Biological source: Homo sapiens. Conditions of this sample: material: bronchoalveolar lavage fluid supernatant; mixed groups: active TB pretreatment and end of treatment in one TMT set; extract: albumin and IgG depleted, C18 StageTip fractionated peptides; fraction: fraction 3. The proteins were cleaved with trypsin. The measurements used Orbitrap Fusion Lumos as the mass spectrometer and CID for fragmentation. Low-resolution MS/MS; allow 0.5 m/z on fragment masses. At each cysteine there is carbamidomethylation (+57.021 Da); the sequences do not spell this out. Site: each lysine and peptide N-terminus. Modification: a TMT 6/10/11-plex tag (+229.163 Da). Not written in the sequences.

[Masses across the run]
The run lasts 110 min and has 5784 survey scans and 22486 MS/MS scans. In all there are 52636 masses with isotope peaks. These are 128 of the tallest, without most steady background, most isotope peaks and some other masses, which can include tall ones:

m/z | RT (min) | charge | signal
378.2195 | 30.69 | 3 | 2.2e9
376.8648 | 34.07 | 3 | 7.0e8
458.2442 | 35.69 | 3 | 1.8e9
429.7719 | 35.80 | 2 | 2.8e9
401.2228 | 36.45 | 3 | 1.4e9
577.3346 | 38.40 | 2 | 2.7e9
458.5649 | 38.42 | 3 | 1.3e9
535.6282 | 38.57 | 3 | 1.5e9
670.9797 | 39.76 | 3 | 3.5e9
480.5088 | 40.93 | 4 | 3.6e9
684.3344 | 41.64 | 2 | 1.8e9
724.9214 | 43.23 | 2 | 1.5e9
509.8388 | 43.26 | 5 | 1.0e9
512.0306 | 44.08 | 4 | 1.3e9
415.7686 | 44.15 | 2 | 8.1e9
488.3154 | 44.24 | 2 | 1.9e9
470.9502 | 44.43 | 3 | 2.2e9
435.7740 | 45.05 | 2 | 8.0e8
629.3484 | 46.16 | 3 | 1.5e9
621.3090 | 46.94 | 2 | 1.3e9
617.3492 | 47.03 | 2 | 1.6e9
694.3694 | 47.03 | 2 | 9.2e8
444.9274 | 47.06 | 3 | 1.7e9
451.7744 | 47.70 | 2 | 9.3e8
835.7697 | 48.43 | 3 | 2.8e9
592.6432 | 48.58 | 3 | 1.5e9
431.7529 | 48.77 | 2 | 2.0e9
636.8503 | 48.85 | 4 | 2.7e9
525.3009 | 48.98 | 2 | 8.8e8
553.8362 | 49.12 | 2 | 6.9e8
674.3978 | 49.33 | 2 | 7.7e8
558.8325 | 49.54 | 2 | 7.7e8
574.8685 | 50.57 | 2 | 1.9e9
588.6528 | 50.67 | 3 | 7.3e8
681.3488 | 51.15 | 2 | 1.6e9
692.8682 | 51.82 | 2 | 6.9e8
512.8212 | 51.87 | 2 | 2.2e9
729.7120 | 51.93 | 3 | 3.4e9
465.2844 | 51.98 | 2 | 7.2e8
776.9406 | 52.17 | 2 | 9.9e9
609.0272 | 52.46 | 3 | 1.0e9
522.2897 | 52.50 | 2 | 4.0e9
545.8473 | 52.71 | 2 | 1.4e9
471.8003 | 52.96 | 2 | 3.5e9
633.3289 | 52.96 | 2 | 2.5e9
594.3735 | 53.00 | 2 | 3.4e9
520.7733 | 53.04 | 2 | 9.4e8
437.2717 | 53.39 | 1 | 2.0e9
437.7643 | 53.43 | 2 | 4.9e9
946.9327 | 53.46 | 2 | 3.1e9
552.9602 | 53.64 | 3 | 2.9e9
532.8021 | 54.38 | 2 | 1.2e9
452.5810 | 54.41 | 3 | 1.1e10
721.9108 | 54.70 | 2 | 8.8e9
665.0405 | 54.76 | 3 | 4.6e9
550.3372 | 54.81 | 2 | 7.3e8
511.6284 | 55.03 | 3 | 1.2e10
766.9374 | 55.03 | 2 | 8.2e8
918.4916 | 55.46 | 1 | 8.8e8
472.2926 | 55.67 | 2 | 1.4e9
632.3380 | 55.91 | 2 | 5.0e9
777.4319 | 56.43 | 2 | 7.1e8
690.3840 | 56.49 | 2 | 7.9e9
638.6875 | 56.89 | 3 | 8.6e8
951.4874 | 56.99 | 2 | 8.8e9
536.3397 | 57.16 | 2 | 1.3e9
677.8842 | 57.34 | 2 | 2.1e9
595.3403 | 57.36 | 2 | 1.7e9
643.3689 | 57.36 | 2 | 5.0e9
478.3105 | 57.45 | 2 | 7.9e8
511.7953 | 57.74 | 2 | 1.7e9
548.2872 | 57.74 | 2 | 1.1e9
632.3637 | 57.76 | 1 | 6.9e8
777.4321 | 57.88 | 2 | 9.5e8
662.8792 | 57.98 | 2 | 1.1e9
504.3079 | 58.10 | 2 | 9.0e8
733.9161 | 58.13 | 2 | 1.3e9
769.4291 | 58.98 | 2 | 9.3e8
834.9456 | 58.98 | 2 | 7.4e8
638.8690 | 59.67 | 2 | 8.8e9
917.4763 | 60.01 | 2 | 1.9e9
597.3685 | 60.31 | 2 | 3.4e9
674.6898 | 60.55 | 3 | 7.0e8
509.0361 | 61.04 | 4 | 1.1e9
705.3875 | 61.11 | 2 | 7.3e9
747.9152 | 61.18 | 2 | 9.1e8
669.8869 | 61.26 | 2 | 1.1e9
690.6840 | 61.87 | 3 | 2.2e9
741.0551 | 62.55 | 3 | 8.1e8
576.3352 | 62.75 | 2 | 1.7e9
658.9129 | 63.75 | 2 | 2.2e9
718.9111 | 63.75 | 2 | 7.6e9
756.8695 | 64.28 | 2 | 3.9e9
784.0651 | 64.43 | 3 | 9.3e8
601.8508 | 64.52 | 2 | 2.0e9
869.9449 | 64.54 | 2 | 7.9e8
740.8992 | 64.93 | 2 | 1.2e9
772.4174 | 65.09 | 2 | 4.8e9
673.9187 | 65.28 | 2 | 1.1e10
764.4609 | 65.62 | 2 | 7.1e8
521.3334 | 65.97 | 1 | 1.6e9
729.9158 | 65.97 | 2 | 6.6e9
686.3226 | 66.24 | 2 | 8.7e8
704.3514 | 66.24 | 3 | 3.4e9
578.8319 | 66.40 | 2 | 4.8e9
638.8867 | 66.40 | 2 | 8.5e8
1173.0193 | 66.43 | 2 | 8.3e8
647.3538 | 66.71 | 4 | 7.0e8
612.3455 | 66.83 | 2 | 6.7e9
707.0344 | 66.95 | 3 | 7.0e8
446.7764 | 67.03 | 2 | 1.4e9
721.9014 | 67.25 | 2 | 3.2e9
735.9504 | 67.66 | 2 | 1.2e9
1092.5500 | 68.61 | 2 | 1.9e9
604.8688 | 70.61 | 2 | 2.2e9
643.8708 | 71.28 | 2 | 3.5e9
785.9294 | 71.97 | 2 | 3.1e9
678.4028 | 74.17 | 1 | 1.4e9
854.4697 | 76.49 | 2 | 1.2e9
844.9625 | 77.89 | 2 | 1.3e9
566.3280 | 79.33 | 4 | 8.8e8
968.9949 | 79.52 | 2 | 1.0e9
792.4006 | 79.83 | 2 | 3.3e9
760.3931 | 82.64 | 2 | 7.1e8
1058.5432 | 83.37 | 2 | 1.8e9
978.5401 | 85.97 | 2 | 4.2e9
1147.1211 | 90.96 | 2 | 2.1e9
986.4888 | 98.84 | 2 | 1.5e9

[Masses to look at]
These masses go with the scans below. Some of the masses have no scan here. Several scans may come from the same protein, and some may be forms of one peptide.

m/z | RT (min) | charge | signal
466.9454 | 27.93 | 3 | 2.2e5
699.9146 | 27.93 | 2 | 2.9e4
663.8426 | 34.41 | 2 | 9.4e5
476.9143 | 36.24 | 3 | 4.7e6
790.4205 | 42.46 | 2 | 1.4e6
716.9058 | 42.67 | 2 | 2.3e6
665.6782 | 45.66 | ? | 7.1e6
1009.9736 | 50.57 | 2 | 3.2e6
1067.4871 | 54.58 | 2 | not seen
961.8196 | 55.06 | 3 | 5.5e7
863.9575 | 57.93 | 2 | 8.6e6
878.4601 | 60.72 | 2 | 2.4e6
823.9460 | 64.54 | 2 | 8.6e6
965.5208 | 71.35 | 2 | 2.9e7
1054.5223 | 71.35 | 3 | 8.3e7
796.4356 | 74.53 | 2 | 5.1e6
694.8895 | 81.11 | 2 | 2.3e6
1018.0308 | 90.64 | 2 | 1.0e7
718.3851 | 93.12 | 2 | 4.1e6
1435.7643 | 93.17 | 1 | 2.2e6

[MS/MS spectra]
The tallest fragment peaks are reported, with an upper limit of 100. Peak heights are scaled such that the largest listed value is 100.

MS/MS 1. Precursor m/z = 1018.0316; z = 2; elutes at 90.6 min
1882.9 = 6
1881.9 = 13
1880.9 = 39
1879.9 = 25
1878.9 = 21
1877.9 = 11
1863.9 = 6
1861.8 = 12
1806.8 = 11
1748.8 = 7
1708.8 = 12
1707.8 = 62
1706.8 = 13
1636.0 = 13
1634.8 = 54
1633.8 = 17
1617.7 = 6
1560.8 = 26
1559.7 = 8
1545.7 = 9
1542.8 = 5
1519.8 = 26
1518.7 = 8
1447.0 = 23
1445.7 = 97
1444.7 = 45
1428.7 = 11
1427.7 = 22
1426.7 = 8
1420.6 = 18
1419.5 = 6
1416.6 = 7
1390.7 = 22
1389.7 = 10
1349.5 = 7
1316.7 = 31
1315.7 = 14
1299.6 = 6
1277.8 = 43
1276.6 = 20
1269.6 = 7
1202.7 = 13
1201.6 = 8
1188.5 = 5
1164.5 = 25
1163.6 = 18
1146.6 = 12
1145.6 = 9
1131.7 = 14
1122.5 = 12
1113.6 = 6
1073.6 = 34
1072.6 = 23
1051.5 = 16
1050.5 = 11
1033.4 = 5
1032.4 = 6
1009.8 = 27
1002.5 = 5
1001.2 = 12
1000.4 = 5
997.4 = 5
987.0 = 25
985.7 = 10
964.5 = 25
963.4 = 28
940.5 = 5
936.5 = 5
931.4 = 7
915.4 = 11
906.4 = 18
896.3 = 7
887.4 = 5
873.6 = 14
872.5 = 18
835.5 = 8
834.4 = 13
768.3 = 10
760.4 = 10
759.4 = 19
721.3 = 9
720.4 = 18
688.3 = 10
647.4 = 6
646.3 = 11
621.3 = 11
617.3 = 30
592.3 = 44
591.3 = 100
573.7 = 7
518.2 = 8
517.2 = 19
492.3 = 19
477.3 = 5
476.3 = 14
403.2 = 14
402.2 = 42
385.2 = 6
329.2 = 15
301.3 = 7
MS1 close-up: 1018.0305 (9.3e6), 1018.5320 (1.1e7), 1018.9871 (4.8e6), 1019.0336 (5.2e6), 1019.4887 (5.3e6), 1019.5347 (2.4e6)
Fragment ions: y3 = 402.2, y4 = 517.2, y5 = 646.3, y6 = 759.4, y7 = 872.5, y8 = 985.7, y9 = 1072.6, y10 = 1201.6, y11 = 1315.7, y12 = 1444.7, y13 = 1559.7, y14 = 1706.8, b1 = 329.2, b2 = 476.3, b3 = 591.3, b4 = 720.4, b5 = 834.4, b6 = 963.4, b7 = 1050.5, b8 = 1163.6, b9 = 1276.6, b10 = 1389.7, b11 = 1518.7, b12 = 1633.8, y3-NH3 = 385.2, y12-H2O = 1426.7, y12-NH3 = 1427.7, y13-NH3 = 1542.8, b7-H2O = 1032.4, b8-H2O = 1145.6, b8-NH3 = 1146.6, a1 = 301.3, y3 isotope = 403.2, b2 isotope = 477.3, y4 isotope = 518.2, b3 isotope = 592.3, y5 isotope = 647.4, b4 isotope = 721.3, y6 isotope = 760.4, b5 isotope = 835.5, y12-NH3 isotope = 1428.7
Possible peptides:
* VFDENESLLLEDNIR - secure
From: Ceruloplasmin (CP, P00450)

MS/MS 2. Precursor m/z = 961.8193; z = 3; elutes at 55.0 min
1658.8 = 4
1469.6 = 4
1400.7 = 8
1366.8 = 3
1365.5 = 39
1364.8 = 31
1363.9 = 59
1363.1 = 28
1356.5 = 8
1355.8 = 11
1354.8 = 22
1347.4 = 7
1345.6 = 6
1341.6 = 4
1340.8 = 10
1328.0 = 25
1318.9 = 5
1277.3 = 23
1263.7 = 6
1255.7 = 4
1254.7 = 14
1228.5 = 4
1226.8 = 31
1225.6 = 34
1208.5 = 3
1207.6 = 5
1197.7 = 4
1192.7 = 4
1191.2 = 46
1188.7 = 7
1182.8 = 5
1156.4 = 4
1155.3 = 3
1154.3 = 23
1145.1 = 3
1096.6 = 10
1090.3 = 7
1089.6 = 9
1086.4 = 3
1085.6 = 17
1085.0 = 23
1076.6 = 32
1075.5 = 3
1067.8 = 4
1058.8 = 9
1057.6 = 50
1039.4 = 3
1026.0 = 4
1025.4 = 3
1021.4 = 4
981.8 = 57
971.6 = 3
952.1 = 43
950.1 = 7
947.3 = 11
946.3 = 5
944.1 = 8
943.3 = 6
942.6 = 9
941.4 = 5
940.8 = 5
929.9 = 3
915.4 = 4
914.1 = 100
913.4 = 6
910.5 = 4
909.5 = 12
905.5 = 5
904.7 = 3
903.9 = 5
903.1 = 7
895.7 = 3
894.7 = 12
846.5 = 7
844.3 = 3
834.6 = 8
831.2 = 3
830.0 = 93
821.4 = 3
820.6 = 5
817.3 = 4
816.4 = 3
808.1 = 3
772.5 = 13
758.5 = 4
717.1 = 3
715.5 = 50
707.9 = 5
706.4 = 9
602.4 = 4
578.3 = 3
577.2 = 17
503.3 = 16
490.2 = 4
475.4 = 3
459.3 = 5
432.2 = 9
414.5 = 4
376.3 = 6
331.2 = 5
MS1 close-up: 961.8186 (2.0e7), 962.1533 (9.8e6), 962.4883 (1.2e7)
Fragment ions: y1 = 376.3, y2 = 490.2, y3 = 577.2, y4 = 706.4, y5 = 834.6, y6 = 981.8, y7 = 1096.6, y8 = 1225.6, y9 = 1340.8, y10 = 1469.6, y11²⁺ = 914.1, y12²⁺ = 971.6, y14²⁺ = 1085.0, y16²⁺ = 1191.2, y18²⁺ = 1277.3, b1 = 331.2, b2 = 432.2, b3 = 503.3, b5 = 715.5, b7 = 942.6, b8 = 1057.6, b10²⁺ = 772.5, b11 = 1658.8, b11²⁺ = 830.0, b12²⁺ = 894.7, b13²⁺ = 952.1, b15²⁺ = 1089.6, b16²⁺ = 1154.3, b17²⁺ = 1197.7, b18²⁺ = 1254.7, a3 = 475.4, y3 isotope = 578.3, b8 isotope = 1058.8, y9 isotope = 1341.6
Possible peptides:
* TTAPDQVDKEDEDFQESNK - secure
From: Ceruloplasmin (CP, P00450)

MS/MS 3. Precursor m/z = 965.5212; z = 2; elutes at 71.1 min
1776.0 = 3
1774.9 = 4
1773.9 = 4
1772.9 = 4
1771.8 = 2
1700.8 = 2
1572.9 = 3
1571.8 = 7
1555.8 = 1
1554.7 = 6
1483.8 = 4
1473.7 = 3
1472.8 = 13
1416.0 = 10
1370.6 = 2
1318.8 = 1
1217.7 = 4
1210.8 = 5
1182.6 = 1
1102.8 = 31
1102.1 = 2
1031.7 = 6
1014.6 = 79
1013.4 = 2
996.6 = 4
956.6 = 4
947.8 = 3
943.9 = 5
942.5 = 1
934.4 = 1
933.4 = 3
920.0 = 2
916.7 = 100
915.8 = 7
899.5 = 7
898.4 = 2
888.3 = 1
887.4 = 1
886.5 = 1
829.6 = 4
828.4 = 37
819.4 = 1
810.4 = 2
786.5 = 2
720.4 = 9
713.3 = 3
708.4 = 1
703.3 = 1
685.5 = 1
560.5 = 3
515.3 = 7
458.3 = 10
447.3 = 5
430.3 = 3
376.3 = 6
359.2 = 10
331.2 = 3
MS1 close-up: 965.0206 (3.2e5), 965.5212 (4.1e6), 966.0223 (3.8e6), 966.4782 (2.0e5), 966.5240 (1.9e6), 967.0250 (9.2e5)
Fragment ions: y1 = 376.3, y2 = 447.3, y3 = 560.5, y4 = 720.4, y6 = 916.7, y8 = 1102.8, y9 = 1217.7, y11 = 1416.0, y12 = 1472.8, y13 = 1571.8, b1 = 359.2, b2 = 458.3, b3 = 515.3, b5 = 713.3, b6 = 828.4, b8 = 1014.6, b10 = 1210.8, b11 = 1370.6, b12 = 1483.8, b13 = 1554.7, b6-H2O = 810.4, b8-H2O = 996.6, a1 = 331.2, parent-H2O²⁺ = 956.6, y12 isotope = 1473.7, b13 isotope = 1555.8, y13 isotope = 1572.9
Possible peptides:
* EVGPTN[Deamidated]ADPVCLAK - secure
From: Ceruloplasmin (CP, P00450)

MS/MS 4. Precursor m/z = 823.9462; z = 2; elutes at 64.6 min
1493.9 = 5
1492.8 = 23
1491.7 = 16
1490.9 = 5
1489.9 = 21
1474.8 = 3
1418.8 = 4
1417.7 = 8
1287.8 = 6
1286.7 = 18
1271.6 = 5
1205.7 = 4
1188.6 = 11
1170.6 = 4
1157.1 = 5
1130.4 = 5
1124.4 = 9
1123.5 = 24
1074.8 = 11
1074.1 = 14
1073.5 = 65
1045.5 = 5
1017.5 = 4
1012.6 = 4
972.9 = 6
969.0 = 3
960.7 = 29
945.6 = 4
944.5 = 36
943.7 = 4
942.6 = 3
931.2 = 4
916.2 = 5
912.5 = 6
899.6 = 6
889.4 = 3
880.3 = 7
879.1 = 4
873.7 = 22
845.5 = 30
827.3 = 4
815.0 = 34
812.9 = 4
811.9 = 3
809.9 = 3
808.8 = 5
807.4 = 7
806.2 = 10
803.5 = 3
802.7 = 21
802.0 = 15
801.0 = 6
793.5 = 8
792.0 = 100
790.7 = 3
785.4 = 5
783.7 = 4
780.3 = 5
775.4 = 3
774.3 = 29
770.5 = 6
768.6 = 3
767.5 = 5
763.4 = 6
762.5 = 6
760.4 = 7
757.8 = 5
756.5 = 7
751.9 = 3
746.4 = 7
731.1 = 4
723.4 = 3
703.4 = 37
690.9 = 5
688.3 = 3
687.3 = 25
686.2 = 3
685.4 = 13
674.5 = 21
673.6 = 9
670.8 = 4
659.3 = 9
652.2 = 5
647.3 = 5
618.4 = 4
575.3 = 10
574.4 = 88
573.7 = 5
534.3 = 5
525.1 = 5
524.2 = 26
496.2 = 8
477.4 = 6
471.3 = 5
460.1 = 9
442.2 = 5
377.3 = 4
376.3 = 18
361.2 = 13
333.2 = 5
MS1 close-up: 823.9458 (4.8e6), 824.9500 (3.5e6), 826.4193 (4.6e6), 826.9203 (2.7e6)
Fragment ions: y1 = 376.3, y2 = 477.4, y3 = 574.4, y4 = 703.4, y5 = 802.7, y6 = 873.7, y7 = 960.7, y8 = 1123.5, y9 = 1286.7, b1 = 361.2, b2 = 524.2, b3 = 687.3, b4 = 774.3, b5 = 845.5, b6 = 944.5, b7 = 1073.5, b8 = 1170.6, b9 = 1271.6, y4-H2O = 685.4, y5-NH3 = 785.4, y7-H2O = 942.6, b4-H2O = 756.5, a1 = 333.2, a2 = 496.2, a3 = 659.3, a4 = 746.4, parent-H2O²⁺ = 815.0, y1 isotope = 377.3, b2 isotope = 525.1, y3 isotope = 575.3, y4-H2O isotope = 686.2, b3 isotope = 688.3, b4 isotope = 775.4, b6 isotope = 945.6, y8 isotope = 1124.4, y9 isotope = 1287.8
Possible peptides:
* MYYSAVEPTK - secure
From: Ceruloplasmin (CP, P00450)

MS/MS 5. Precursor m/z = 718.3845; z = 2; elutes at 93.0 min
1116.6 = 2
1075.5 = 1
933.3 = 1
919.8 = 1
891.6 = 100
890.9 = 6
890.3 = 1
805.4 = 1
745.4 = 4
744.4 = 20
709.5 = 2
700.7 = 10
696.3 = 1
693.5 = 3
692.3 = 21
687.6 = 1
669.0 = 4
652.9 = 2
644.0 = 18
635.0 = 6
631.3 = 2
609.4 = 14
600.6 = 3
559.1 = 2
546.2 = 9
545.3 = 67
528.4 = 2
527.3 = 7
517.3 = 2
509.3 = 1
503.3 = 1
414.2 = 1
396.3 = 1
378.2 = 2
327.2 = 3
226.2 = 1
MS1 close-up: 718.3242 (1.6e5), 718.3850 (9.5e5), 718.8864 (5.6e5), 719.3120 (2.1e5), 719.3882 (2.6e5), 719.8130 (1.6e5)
Fragment ions: y5 = 545.3, y6 = 692.3, b4 = 631.3, b5 = 744.4, b6 = 891.6, b8 = 1116.6, y5-H2O = 527.3, y5-H2O isotope = 528.4, y5 isotope = 546.2, y6 isotope = 693.5, b5 isotope = 745.4
Possible peptides:
* DTANLFPQTSL - secure
From: Ceruloplasmin (CP, P00450)

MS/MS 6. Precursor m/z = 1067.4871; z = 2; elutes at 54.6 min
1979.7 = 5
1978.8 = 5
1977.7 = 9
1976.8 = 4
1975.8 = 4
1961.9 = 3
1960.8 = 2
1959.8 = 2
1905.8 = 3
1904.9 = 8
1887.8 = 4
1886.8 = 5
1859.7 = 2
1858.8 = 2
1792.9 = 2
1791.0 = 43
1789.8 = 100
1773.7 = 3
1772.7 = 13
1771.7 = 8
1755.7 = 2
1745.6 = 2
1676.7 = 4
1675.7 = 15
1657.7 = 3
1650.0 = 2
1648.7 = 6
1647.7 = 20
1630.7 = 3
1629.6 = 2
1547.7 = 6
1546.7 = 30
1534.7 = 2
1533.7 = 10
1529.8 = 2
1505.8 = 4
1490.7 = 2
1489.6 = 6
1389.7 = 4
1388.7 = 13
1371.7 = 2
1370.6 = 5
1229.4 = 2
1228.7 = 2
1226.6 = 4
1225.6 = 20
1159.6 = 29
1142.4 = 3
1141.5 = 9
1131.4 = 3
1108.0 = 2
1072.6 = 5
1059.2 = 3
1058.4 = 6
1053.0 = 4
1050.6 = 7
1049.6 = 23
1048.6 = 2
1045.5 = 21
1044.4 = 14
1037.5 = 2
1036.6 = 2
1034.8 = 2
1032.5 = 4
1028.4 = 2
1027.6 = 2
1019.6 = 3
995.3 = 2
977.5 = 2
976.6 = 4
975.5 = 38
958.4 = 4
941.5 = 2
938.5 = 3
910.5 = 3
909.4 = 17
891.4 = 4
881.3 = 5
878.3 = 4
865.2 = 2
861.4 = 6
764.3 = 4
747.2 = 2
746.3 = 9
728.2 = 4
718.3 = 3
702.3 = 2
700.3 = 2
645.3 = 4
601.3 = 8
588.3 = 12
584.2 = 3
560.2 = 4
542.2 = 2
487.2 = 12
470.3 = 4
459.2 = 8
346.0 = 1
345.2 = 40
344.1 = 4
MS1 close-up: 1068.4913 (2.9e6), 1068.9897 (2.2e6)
Fragment ions: y4 = 487.2, y5 = 601.3, y6 = 764.3, y7 = 878.3, y8 = 975.5, y10 = 1225.6, y11 = 1388.7, y12 = 1489.6, y13 = 1546.7, y14 = 1675.7, y15 = 1789.8, b1 = 345.2, b2 = 459.2, b3 = 588.3, b4 = 645.3, b5 = 746.3, b6 = 909.4, b8 = 1159.6, b11 = 1533.7, b12 = 1647.7, b15 = 1959.8, y4-NH3 = 470.3, y5-NH3 = 584.2, y7-NH3 = 861.4, y8-NH3 = 958.4, y9-NH3 = 1045.5, y14-H2O = 1657.7, y15-H2O = 1771.7, y15-NH3 = 1772.7, b6-H2O = 891.4, b8-H2O = 1141.5, b12-H2O = 1629.6, b12-NH3 = 1630.7, a3 = 560.2, a5 = 718.3, a6 = 881.3, a7 or y9-H2O = 1044.4, b5 isotope = 747.2, b6 isotope = 910.5, y8 isotope = 976.6, y10 isotope = 1226.6, y11 isotope = 1389.7, y12 isotope = 1490.7, b11 isotope = 1534.7, y13 isotope = 1547.7, b12 isotope = 1648.7, y14 isotope = 1676.7, y15-NH3 isotope = 1773.7, y15 isotope = 1791.0, b15 isotope = 1960.8
Possible peptides:
* N[Deamidated]NEGTYYSPNYNPQSR - favoured
* NN[Deamidated]EGTYYSPNYNPQSR - outside chance
From: Ceruloplasmin (CP, P00450)

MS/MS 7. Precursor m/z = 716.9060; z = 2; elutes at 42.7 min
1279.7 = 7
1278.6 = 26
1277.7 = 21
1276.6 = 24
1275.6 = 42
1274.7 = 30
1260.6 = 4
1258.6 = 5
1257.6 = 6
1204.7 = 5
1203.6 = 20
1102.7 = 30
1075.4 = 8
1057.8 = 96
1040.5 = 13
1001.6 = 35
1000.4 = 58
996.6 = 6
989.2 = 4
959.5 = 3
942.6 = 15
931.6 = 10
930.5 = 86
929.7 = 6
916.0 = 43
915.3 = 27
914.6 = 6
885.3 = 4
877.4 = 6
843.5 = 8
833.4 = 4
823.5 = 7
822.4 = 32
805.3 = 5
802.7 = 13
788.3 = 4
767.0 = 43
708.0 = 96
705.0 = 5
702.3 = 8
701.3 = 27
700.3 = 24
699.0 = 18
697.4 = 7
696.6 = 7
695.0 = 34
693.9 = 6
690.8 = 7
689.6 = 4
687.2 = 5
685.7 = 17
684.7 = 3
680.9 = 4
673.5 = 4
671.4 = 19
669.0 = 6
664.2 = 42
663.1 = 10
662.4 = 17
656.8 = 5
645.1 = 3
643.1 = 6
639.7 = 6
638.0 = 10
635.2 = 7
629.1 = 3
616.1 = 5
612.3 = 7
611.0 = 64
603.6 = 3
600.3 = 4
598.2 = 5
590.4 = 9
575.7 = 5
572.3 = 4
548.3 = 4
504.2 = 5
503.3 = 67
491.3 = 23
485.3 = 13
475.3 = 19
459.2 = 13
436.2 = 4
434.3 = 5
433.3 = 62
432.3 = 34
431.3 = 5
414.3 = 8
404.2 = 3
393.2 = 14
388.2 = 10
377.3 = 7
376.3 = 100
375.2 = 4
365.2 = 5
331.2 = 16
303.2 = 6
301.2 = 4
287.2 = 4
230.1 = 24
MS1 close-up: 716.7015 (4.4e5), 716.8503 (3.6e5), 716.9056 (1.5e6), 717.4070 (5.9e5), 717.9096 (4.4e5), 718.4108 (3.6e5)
Against scan 2, this peptide measures about 1450.64 Da lighter. The peaks in common include that scan's b1, b2, b3, b7 and y1.
Fragment ions: y1 = 376.3, y2 = 491.3, y3 = 590.4, y6 = 930.5, y7 = 1001.6, y8 = 1102.7, b1 = 331.2, b2 = 432.3, b3 = 503.3, b6 = 843.5, b7 = 942.6, b2-H2O = 414.3, b3-H2O = 485.3, b5-H2O = 697.4, b8-NH3 = 1040.5, a1 = 303.2, a2 = 404.2, a3 = 475.3, parent-H2O²⁺ = 708.0, y1 isotope = 377.3, b3 isotope = 504.2, y6 isotope = 931.6
Possible peptides:
* TTAPDQVDK - secure
From: Ceruloplasmin (CP, P00450)

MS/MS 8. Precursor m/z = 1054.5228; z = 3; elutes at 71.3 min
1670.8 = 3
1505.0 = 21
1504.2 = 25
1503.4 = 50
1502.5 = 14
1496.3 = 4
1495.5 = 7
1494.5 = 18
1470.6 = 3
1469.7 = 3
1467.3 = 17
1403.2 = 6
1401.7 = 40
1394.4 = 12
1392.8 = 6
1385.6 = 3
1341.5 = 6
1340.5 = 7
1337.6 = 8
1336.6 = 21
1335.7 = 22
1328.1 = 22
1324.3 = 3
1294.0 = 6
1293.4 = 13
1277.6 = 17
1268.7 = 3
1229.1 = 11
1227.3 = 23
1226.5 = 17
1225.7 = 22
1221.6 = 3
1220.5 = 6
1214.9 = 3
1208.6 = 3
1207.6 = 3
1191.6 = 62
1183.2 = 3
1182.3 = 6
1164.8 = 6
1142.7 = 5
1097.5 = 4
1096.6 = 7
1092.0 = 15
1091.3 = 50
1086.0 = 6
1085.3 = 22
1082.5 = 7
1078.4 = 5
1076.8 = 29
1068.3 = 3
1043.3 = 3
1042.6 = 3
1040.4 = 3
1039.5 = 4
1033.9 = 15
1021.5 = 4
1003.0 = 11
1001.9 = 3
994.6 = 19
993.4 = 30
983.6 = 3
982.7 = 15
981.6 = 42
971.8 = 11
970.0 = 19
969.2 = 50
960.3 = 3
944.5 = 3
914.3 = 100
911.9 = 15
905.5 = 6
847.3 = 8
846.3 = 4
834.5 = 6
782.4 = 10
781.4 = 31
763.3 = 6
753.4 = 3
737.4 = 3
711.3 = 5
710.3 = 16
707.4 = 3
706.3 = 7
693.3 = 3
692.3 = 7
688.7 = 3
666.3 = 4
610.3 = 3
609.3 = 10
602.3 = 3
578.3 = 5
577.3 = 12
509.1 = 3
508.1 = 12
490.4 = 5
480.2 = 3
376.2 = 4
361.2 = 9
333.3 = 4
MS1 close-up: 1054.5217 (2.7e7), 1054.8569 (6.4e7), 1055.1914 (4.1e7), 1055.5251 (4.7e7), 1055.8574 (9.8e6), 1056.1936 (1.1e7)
Compared with scan 2, this peptide measures about 278.11 Da heavier. Recurring here: that scan's y6, y7, y8, y10, y11²⁺, y12²⁺, y14²⁺ and y16²⁺. Moved by the same mass: scan 2's b1 to 609.3 (b3 here), b2 to 710.3 (b4 here), b3 to 781.4 (b5 here), b5 to 993.4 (b7 here), b8 to 1335.7 (b10 here).
Fragment ions: y1 = 376.2, y2 = 490.4, y3 = 577.3, y4 = 706.3, y5 = 834.5, y6 = 981.6, y7 = 1096.6, y8 = 1225.7, y10 = 1469.7, y11²⁺ = 914.3, y12²⁺ = 971.8, y14²⁺ = 1085.3, y15²⁺ = 1142.7, y16²⁺ = 1191.6, y20²⁺ = 1401.7, b1 = 361.2, b3 = 609.3, b4 = 710.3, b5 = 781.4, b7 = 993.4, b10 = 1335.7, b12²⁺ = 911.9, b13²⁺ = 969.2, b14²⁺ = 1033.9, b15²⁺ = 1091.3, b16²⁺ = 1164.8, b18²⁺ = 1293.4, y8-H2O = 1207.6, y8-NH3 = 1208.6, a5 = 753.4, y3 isotope = 578.3, b3 isotope = 610.3, y4 isotope = 707.4, b4 isotope = 711.3, b5 isotope = 782.4, y6 isotope = 982.7, y7 isotope = 1097.5, y8 isotope = 1226.5, y10 isotope = 1470.6
Possible peptides:
* MFTTAPDQVDKEDEDFQESNK - secure
From: Ceruloplasmin (CP, P00450)

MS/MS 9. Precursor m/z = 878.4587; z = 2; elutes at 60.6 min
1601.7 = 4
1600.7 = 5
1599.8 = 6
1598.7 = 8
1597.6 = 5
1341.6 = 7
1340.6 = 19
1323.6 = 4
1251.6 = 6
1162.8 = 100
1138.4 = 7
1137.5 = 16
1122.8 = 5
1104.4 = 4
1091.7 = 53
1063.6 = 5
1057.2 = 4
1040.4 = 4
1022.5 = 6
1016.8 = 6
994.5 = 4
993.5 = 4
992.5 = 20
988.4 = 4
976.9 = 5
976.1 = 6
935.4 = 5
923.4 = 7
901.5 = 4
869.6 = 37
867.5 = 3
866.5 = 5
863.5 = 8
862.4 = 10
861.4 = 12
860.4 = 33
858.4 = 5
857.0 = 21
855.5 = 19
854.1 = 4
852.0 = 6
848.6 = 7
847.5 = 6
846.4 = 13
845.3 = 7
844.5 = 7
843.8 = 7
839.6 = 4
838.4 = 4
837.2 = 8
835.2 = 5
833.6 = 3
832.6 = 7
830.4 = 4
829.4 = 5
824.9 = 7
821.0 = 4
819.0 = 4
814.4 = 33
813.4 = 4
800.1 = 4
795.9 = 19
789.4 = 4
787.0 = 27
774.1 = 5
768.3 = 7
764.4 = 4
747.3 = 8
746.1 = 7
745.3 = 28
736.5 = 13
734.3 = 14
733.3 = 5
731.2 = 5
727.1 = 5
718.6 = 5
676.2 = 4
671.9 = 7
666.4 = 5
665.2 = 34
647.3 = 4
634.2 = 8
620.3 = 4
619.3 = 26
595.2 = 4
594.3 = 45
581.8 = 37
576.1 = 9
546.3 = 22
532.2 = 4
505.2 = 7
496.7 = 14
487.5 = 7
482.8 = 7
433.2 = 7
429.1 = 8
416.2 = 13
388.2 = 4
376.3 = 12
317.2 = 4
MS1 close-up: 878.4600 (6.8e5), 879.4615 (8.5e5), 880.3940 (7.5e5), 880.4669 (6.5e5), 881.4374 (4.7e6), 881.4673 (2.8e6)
Fragment ions: y5 = 594.3, y6 = 665.2, y7 = 764.4, y8 = 901.5, y9 = 988.4, y13 = 1340.6, b1 = 317.2, b2 = 416.2, b6 = 768.3, b7 = 855.5, b8 = 992.5, b8²⁺ = 496.7, b9 = 1091.7, b9²⁺ = 546.3, b10 = 1162.8, b10²⁺ = 581.8, b13²⁺ = 745.3, b14²⁺ = 795.9, y5-H2O = 576.1, y6-H2O = 647.3, b13-H2O²⁺ = 736.5, b14-H2O²⁺ = 787.0, a2 = 388.2, a9 = 1063.6, parent-H2O²⁺ = 869.6, y5 isotope = 595.2, y6 isotope = 666.4, b8 isotope = 993.5, y13 isotope = 1341.6
Possible peptides:
* SVPPSASHVAPTETF - secure
From: Ceruloplasmin (CP, P00450)

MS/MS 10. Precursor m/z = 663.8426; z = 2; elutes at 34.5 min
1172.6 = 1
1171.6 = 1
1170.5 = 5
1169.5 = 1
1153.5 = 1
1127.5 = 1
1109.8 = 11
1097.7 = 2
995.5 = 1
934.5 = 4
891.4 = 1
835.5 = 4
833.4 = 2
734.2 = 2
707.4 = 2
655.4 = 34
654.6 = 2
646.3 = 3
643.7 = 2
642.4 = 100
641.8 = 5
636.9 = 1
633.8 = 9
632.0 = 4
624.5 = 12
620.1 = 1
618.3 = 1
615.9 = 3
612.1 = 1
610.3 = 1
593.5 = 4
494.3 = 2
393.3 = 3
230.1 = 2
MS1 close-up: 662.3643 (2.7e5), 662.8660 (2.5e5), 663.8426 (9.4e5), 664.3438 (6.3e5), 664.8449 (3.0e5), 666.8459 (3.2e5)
Fragment ions: y5 = 734.2, y7 = 934.5, b1 = 393.3, b2 = 494.3, b3 = 593.5, b4 = 707.4, b5 = 835.5, b6 = 995.5
Possible peptides:
* YTVNQCR[Deamidated]R - favoured
From: Ceruloplasmin (CP, P00450), if the peptide is right

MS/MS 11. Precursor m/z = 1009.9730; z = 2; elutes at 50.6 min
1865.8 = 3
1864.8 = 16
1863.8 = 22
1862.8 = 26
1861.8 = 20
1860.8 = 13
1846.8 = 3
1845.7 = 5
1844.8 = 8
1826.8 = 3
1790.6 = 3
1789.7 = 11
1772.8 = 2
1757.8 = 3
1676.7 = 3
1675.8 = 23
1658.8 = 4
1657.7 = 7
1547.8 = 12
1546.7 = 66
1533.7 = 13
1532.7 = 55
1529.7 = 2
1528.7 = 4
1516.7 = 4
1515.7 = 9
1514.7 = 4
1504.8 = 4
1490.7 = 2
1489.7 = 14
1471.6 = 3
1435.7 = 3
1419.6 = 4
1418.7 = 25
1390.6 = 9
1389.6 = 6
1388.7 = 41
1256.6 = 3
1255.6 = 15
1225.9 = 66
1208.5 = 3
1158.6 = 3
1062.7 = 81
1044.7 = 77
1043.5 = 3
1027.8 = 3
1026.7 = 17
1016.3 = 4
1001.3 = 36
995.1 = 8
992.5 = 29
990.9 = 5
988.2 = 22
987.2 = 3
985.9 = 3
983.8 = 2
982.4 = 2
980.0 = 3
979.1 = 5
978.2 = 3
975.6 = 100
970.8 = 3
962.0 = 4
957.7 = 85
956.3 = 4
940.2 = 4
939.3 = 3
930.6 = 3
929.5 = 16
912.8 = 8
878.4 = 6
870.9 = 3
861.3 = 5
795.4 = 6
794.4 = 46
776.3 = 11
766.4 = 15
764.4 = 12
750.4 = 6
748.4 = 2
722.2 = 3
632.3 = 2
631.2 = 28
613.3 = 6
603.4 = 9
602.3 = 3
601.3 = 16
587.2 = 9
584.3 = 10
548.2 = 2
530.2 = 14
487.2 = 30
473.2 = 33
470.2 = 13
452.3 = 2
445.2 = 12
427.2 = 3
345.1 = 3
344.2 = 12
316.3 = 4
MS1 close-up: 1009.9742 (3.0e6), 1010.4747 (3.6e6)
Fragment ions: y4 = 487.2, y5 = 601.3, y6 = 764.4, y7 = 878.4, y8 = 975.6, y9 = 1062.7, y10 = 1225.9, y11 = 1388.7, y12 = 1489.7, y13 = 1546.7, y14 = 1675.8, b1 = 344.2, b2 = 473.2, b3 = 530.2, b4 = 631.2, b5 = 794.4, b6 = 957.7, b7 = 1044.7, b9 = 1255.6, b10 = 1418.7, b11 = 1532.7, b13 = 1757.8, b14 = 1844.8, y4-NH3 = 470.2, y5-NH3 = 584.3, y7-NH3 = 861.3, y10-NH3 = 1208.5, y12-H2O = 1471.6, y13-H2O = 1528.7, y14-H2O = 1657.7, b5-H2O = 776.3, b7-H2O = 1026.7, b11-H2O = 1514.7, b11-NH3 = 1515.7, b14-H2O = 1826.8, a1 = 316.3, a2 = 445.2, a4 = 603.4, a5 = 766.4, a6 = 929.5, a10 = 1390.6, a11 = 1504.8, parent-H2O²⁺ = 1001.3, y5 isotope = 602.3, b4 isotope = 632.3, b5 isotope = 795.4, b7-H2O isotope = 1027.8, b9 isotope = 1256.6, y11 isotope = 1389.6, b10 isotope = 1419.6, y12 isotope = 1490.7, b11-NH3 isotope = 1516.7, b11 isotope = 1533.7, y13 isotope = 1547.8, y14 isotope = 1676.7, b14 isotope = 1845.7
Possible peptides:
* NEGTYYSPNYNPQSR - secure
From: Ceruloplasmin (CP, P00450)

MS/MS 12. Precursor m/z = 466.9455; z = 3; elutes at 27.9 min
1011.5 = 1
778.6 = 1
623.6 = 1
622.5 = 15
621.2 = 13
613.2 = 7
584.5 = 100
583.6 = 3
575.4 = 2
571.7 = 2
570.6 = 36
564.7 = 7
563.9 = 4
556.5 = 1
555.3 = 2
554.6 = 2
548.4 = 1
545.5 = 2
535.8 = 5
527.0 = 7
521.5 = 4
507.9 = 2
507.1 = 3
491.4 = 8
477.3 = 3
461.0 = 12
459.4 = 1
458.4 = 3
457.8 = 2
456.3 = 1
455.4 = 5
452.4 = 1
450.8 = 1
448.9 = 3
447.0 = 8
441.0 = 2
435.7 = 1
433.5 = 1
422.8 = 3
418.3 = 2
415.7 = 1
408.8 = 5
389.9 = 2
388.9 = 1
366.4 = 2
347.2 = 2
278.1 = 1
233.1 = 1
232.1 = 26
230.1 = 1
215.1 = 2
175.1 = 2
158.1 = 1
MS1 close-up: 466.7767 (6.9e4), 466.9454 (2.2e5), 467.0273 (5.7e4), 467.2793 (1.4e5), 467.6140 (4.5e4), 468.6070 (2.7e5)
Fragment ions: y2 = 232.1, y3 = 347.2, y4 = 418.3, y5 = 555.3, b4²⁺ = 422.8, b5²⁺ = 491.4, b6²⁺ = 527.0, b7²⁺ = 584.5, b8²⁺ = 613.2, y2-NH3 = 215.1, parent-H2O³⁺ = 461.0, y5 isotope = 556.5
Possible peptides:
* KGSLHAN[Deamidated]GR - secure
From: Ceruloplasmin (CP, P00450)

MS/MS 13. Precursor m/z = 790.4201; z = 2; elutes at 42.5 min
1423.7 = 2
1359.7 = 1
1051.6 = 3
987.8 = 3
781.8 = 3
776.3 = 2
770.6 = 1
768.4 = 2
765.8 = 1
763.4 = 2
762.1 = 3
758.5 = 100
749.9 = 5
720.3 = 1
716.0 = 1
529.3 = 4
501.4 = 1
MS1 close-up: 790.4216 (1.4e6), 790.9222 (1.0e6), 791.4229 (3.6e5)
Fragment ions: y4 = 768.4, y7 = 1051.6, b3 = 529.3, a3 = 501.4
Possible peptides:
* GNQP[Oxidation]GLTMCK - outside chance
* GNQPGLTM[Oxidation]CK - outside chance
From: Ceruloplasmin (CP, P00450), if the peptide is right

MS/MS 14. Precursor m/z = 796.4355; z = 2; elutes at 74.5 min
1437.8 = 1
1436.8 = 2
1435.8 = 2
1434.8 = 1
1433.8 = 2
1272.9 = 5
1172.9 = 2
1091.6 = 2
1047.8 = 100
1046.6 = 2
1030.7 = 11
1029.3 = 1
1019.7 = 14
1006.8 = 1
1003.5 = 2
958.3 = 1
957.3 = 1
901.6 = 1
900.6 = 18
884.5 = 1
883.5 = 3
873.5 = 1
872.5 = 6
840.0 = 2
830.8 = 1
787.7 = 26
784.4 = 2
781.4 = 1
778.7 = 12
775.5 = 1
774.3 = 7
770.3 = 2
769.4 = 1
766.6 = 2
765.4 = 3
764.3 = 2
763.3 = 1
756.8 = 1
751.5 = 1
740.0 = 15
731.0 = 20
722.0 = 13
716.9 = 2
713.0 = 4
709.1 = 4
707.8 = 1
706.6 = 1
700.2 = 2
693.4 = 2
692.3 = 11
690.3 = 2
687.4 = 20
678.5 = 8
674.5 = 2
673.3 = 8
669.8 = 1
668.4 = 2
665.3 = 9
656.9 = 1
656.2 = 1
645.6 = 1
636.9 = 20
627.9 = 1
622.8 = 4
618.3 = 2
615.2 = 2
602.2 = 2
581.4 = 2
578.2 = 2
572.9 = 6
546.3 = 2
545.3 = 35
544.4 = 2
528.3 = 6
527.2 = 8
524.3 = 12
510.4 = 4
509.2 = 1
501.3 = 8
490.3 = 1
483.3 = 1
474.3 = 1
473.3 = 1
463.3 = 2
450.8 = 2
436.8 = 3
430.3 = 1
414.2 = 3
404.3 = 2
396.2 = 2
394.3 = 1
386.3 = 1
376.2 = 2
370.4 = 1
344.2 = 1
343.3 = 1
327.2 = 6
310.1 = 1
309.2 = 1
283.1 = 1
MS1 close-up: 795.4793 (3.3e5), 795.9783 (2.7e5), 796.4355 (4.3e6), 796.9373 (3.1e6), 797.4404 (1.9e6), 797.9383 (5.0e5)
Compared with scan 5, this peptide measures about 156.10 Da heavier. The peaks in common include that scan's y5 and y6. Moved by the same mass: scan 5's b5 to 900.6 (b6 here), b6 to 1047.8 (b7 here), b8 to 1272.9 (b9 here).
Fragment ions: y5 = 545.3, y6 = 692.3, b2 = 501.3, b4 = 673.3, b6 = 900.6, b7 = 1047.8, b7²⁺ = 524.3, b8²⁺ = 572.9, b9 = 1272.9, b9²⁺ = 636.9, b10²⁺ = 687.4, b11²⁺ = 731.0, y5-H2O = 527.2, b5-NH3 = 770.3, b6-NH3 = 883.5, b7-NH3 = 1030.7, b10-H2O²⁺ = 678.5, b11-H2O²⁺ = 722.0, a6 = 872.5, a7 = 1019.7, y5 isotope = 546.3, y6 isotope = 693.4, b6-NH3 isotope = 884.5, b6 isotope = 901.6
Possible peptides:
* RDTANLFPQTSL - secure
From: Ceruloplasmin (CP, P00450)

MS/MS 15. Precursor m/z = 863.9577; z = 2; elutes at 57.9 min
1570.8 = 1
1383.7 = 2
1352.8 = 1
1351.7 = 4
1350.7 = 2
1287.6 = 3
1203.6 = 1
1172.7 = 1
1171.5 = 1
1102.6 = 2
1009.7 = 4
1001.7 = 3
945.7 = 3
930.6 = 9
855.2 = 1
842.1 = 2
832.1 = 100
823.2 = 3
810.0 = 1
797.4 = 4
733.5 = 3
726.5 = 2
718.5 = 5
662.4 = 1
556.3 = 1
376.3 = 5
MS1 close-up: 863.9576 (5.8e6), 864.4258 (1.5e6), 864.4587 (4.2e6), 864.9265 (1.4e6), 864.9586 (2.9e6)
Compared with scan 7, this peptide measures about 294.10 Da heavier. The peaks in common include scan 7's y1, y6, y7 and y8. Moved by the same mass: that scan's b2 to 726.5 (b4 here), b3 to 797.4 (b5 here).
Fragment ions: y1 = 376.3, y4 = 718.5, y6 = 930.6, y7 = 1001.7, y8 = 1102.6, y9 = 1203.6, y10 = 1350.7, b4 = 726.5, b5 = 797.4, b7 = 1009.7, b10 = 1351.7, b10 isotope = 1352.8
Possible peptides:
* M[Oxidation]FTTAPDQVDK - secure
From: Ceruloplasmin (CP, P00450)

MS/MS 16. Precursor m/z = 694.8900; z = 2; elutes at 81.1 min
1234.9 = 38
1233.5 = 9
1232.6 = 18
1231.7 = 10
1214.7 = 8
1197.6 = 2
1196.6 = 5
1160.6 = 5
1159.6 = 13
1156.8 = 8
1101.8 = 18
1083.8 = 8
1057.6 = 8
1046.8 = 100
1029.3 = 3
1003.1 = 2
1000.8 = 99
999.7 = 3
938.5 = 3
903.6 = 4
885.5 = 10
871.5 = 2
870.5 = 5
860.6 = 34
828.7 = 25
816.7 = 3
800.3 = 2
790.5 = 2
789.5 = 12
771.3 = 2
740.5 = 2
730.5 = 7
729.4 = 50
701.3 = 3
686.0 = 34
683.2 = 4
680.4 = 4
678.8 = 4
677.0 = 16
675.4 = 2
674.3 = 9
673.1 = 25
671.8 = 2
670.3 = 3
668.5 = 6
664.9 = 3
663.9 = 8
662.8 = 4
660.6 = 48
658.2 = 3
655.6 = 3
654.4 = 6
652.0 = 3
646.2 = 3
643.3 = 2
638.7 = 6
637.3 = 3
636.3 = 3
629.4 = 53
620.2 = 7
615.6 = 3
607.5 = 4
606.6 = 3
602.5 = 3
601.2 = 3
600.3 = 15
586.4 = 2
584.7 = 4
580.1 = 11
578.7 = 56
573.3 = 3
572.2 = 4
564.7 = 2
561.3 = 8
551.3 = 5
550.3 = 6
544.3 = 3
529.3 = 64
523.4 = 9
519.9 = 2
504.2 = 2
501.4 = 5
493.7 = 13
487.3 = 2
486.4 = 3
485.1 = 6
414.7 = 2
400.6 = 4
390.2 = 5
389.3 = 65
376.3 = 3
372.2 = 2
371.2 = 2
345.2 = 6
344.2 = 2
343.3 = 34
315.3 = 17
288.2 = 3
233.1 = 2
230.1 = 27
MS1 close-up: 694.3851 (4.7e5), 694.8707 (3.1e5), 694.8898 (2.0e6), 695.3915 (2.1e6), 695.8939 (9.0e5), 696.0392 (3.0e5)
Fragment ions: y2 = 288.2, y3 = 389.3, y4 = 504.2, y5 = 561.3, y6 = 660.6, y7 = 789.5, y8 = 860.6, y9 = 1046.8, b1 = 343.3, b2 = 529.3, b3 = 600.3, b4 = 729.4, b5 = 828.7, b6 = 885.5, b7 = 1000.8, b8 = 1101.8, b9 = 1214.7, y4-H2O = 486.4, y5-NH3 = 544.3, b8-H2O = 1083.8, a1 = 315.3, a2 = 501.4, parent-H2O²⁺ = 686.0, y3 isotope = 390.2, b3 isotope = 601.2, b4 isotope = 730.5, y7 isotope = 790.5
Possible peptides:
* IWAEVGDTIR - secure
From: Ceruloplasmin (CP, P00450)

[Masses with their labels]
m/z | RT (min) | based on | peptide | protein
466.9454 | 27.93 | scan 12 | KGSLHAN[Deamidated]GR | CP
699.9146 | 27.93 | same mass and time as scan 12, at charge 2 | KGSLHAN[Deamidated]GR | CP
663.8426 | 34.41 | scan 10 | YTVNQCR[Deamidated]R (uncertain) | CP, if the peptide is right
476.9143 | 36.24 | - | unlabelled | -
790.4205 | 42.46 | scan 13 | GNQP[Oxidation]GLTMCK (only a guess) | CP, if the peptide is right
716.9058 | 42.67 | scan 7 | TTAPDQVDK | CP
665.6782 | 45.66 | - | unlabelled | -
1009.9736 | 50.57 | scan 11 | NEGTYYSPNYNPQSR | CP
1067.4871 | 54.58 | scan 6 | N[Deamidated]NEGTYYSPNYNPQSR (site uncertain) | CP
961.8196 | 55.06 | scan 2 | TTAPDQVDKEDEDFQESNK | CP
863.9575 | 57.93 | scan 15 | M[Oxidation]FTTAPDQVDK | CP
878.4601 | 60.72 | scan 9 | SVPPSASHVAPTETF | CP
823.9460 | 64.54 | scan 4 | MYYSAVEPTK | CP
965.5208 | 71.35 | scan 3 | EVGPTN[Deamidated]ADPVCLAK | CP
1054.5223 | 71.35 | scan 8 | MFTTAPDQVDKEDEDFQESNK | CP
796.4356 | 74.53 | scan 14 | RDTANLFPQTSL | CP
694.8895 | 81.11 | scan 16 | IWAEVGDTIR | CP
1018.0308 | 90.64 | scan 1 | VFDENESLLLEDNIR | CP
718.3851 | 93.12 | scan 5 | DTANLFPQTSL | CP
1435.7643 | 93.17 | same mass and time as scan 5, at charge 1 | DTANLFPQTSL | CP

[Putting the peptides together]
- Scans 1, 2, 3, 4, 5, 6, 7, 8, 9, 11, 12, 14, 15 and 16: 14 peptides of Ceruloplasmin (CP, P00450). These scans cover residues 453-462, 485-515, 524-547, 562-570, 584-619 and 672-683 of its 1065 residues. Scans 10 and 13 may belong here too.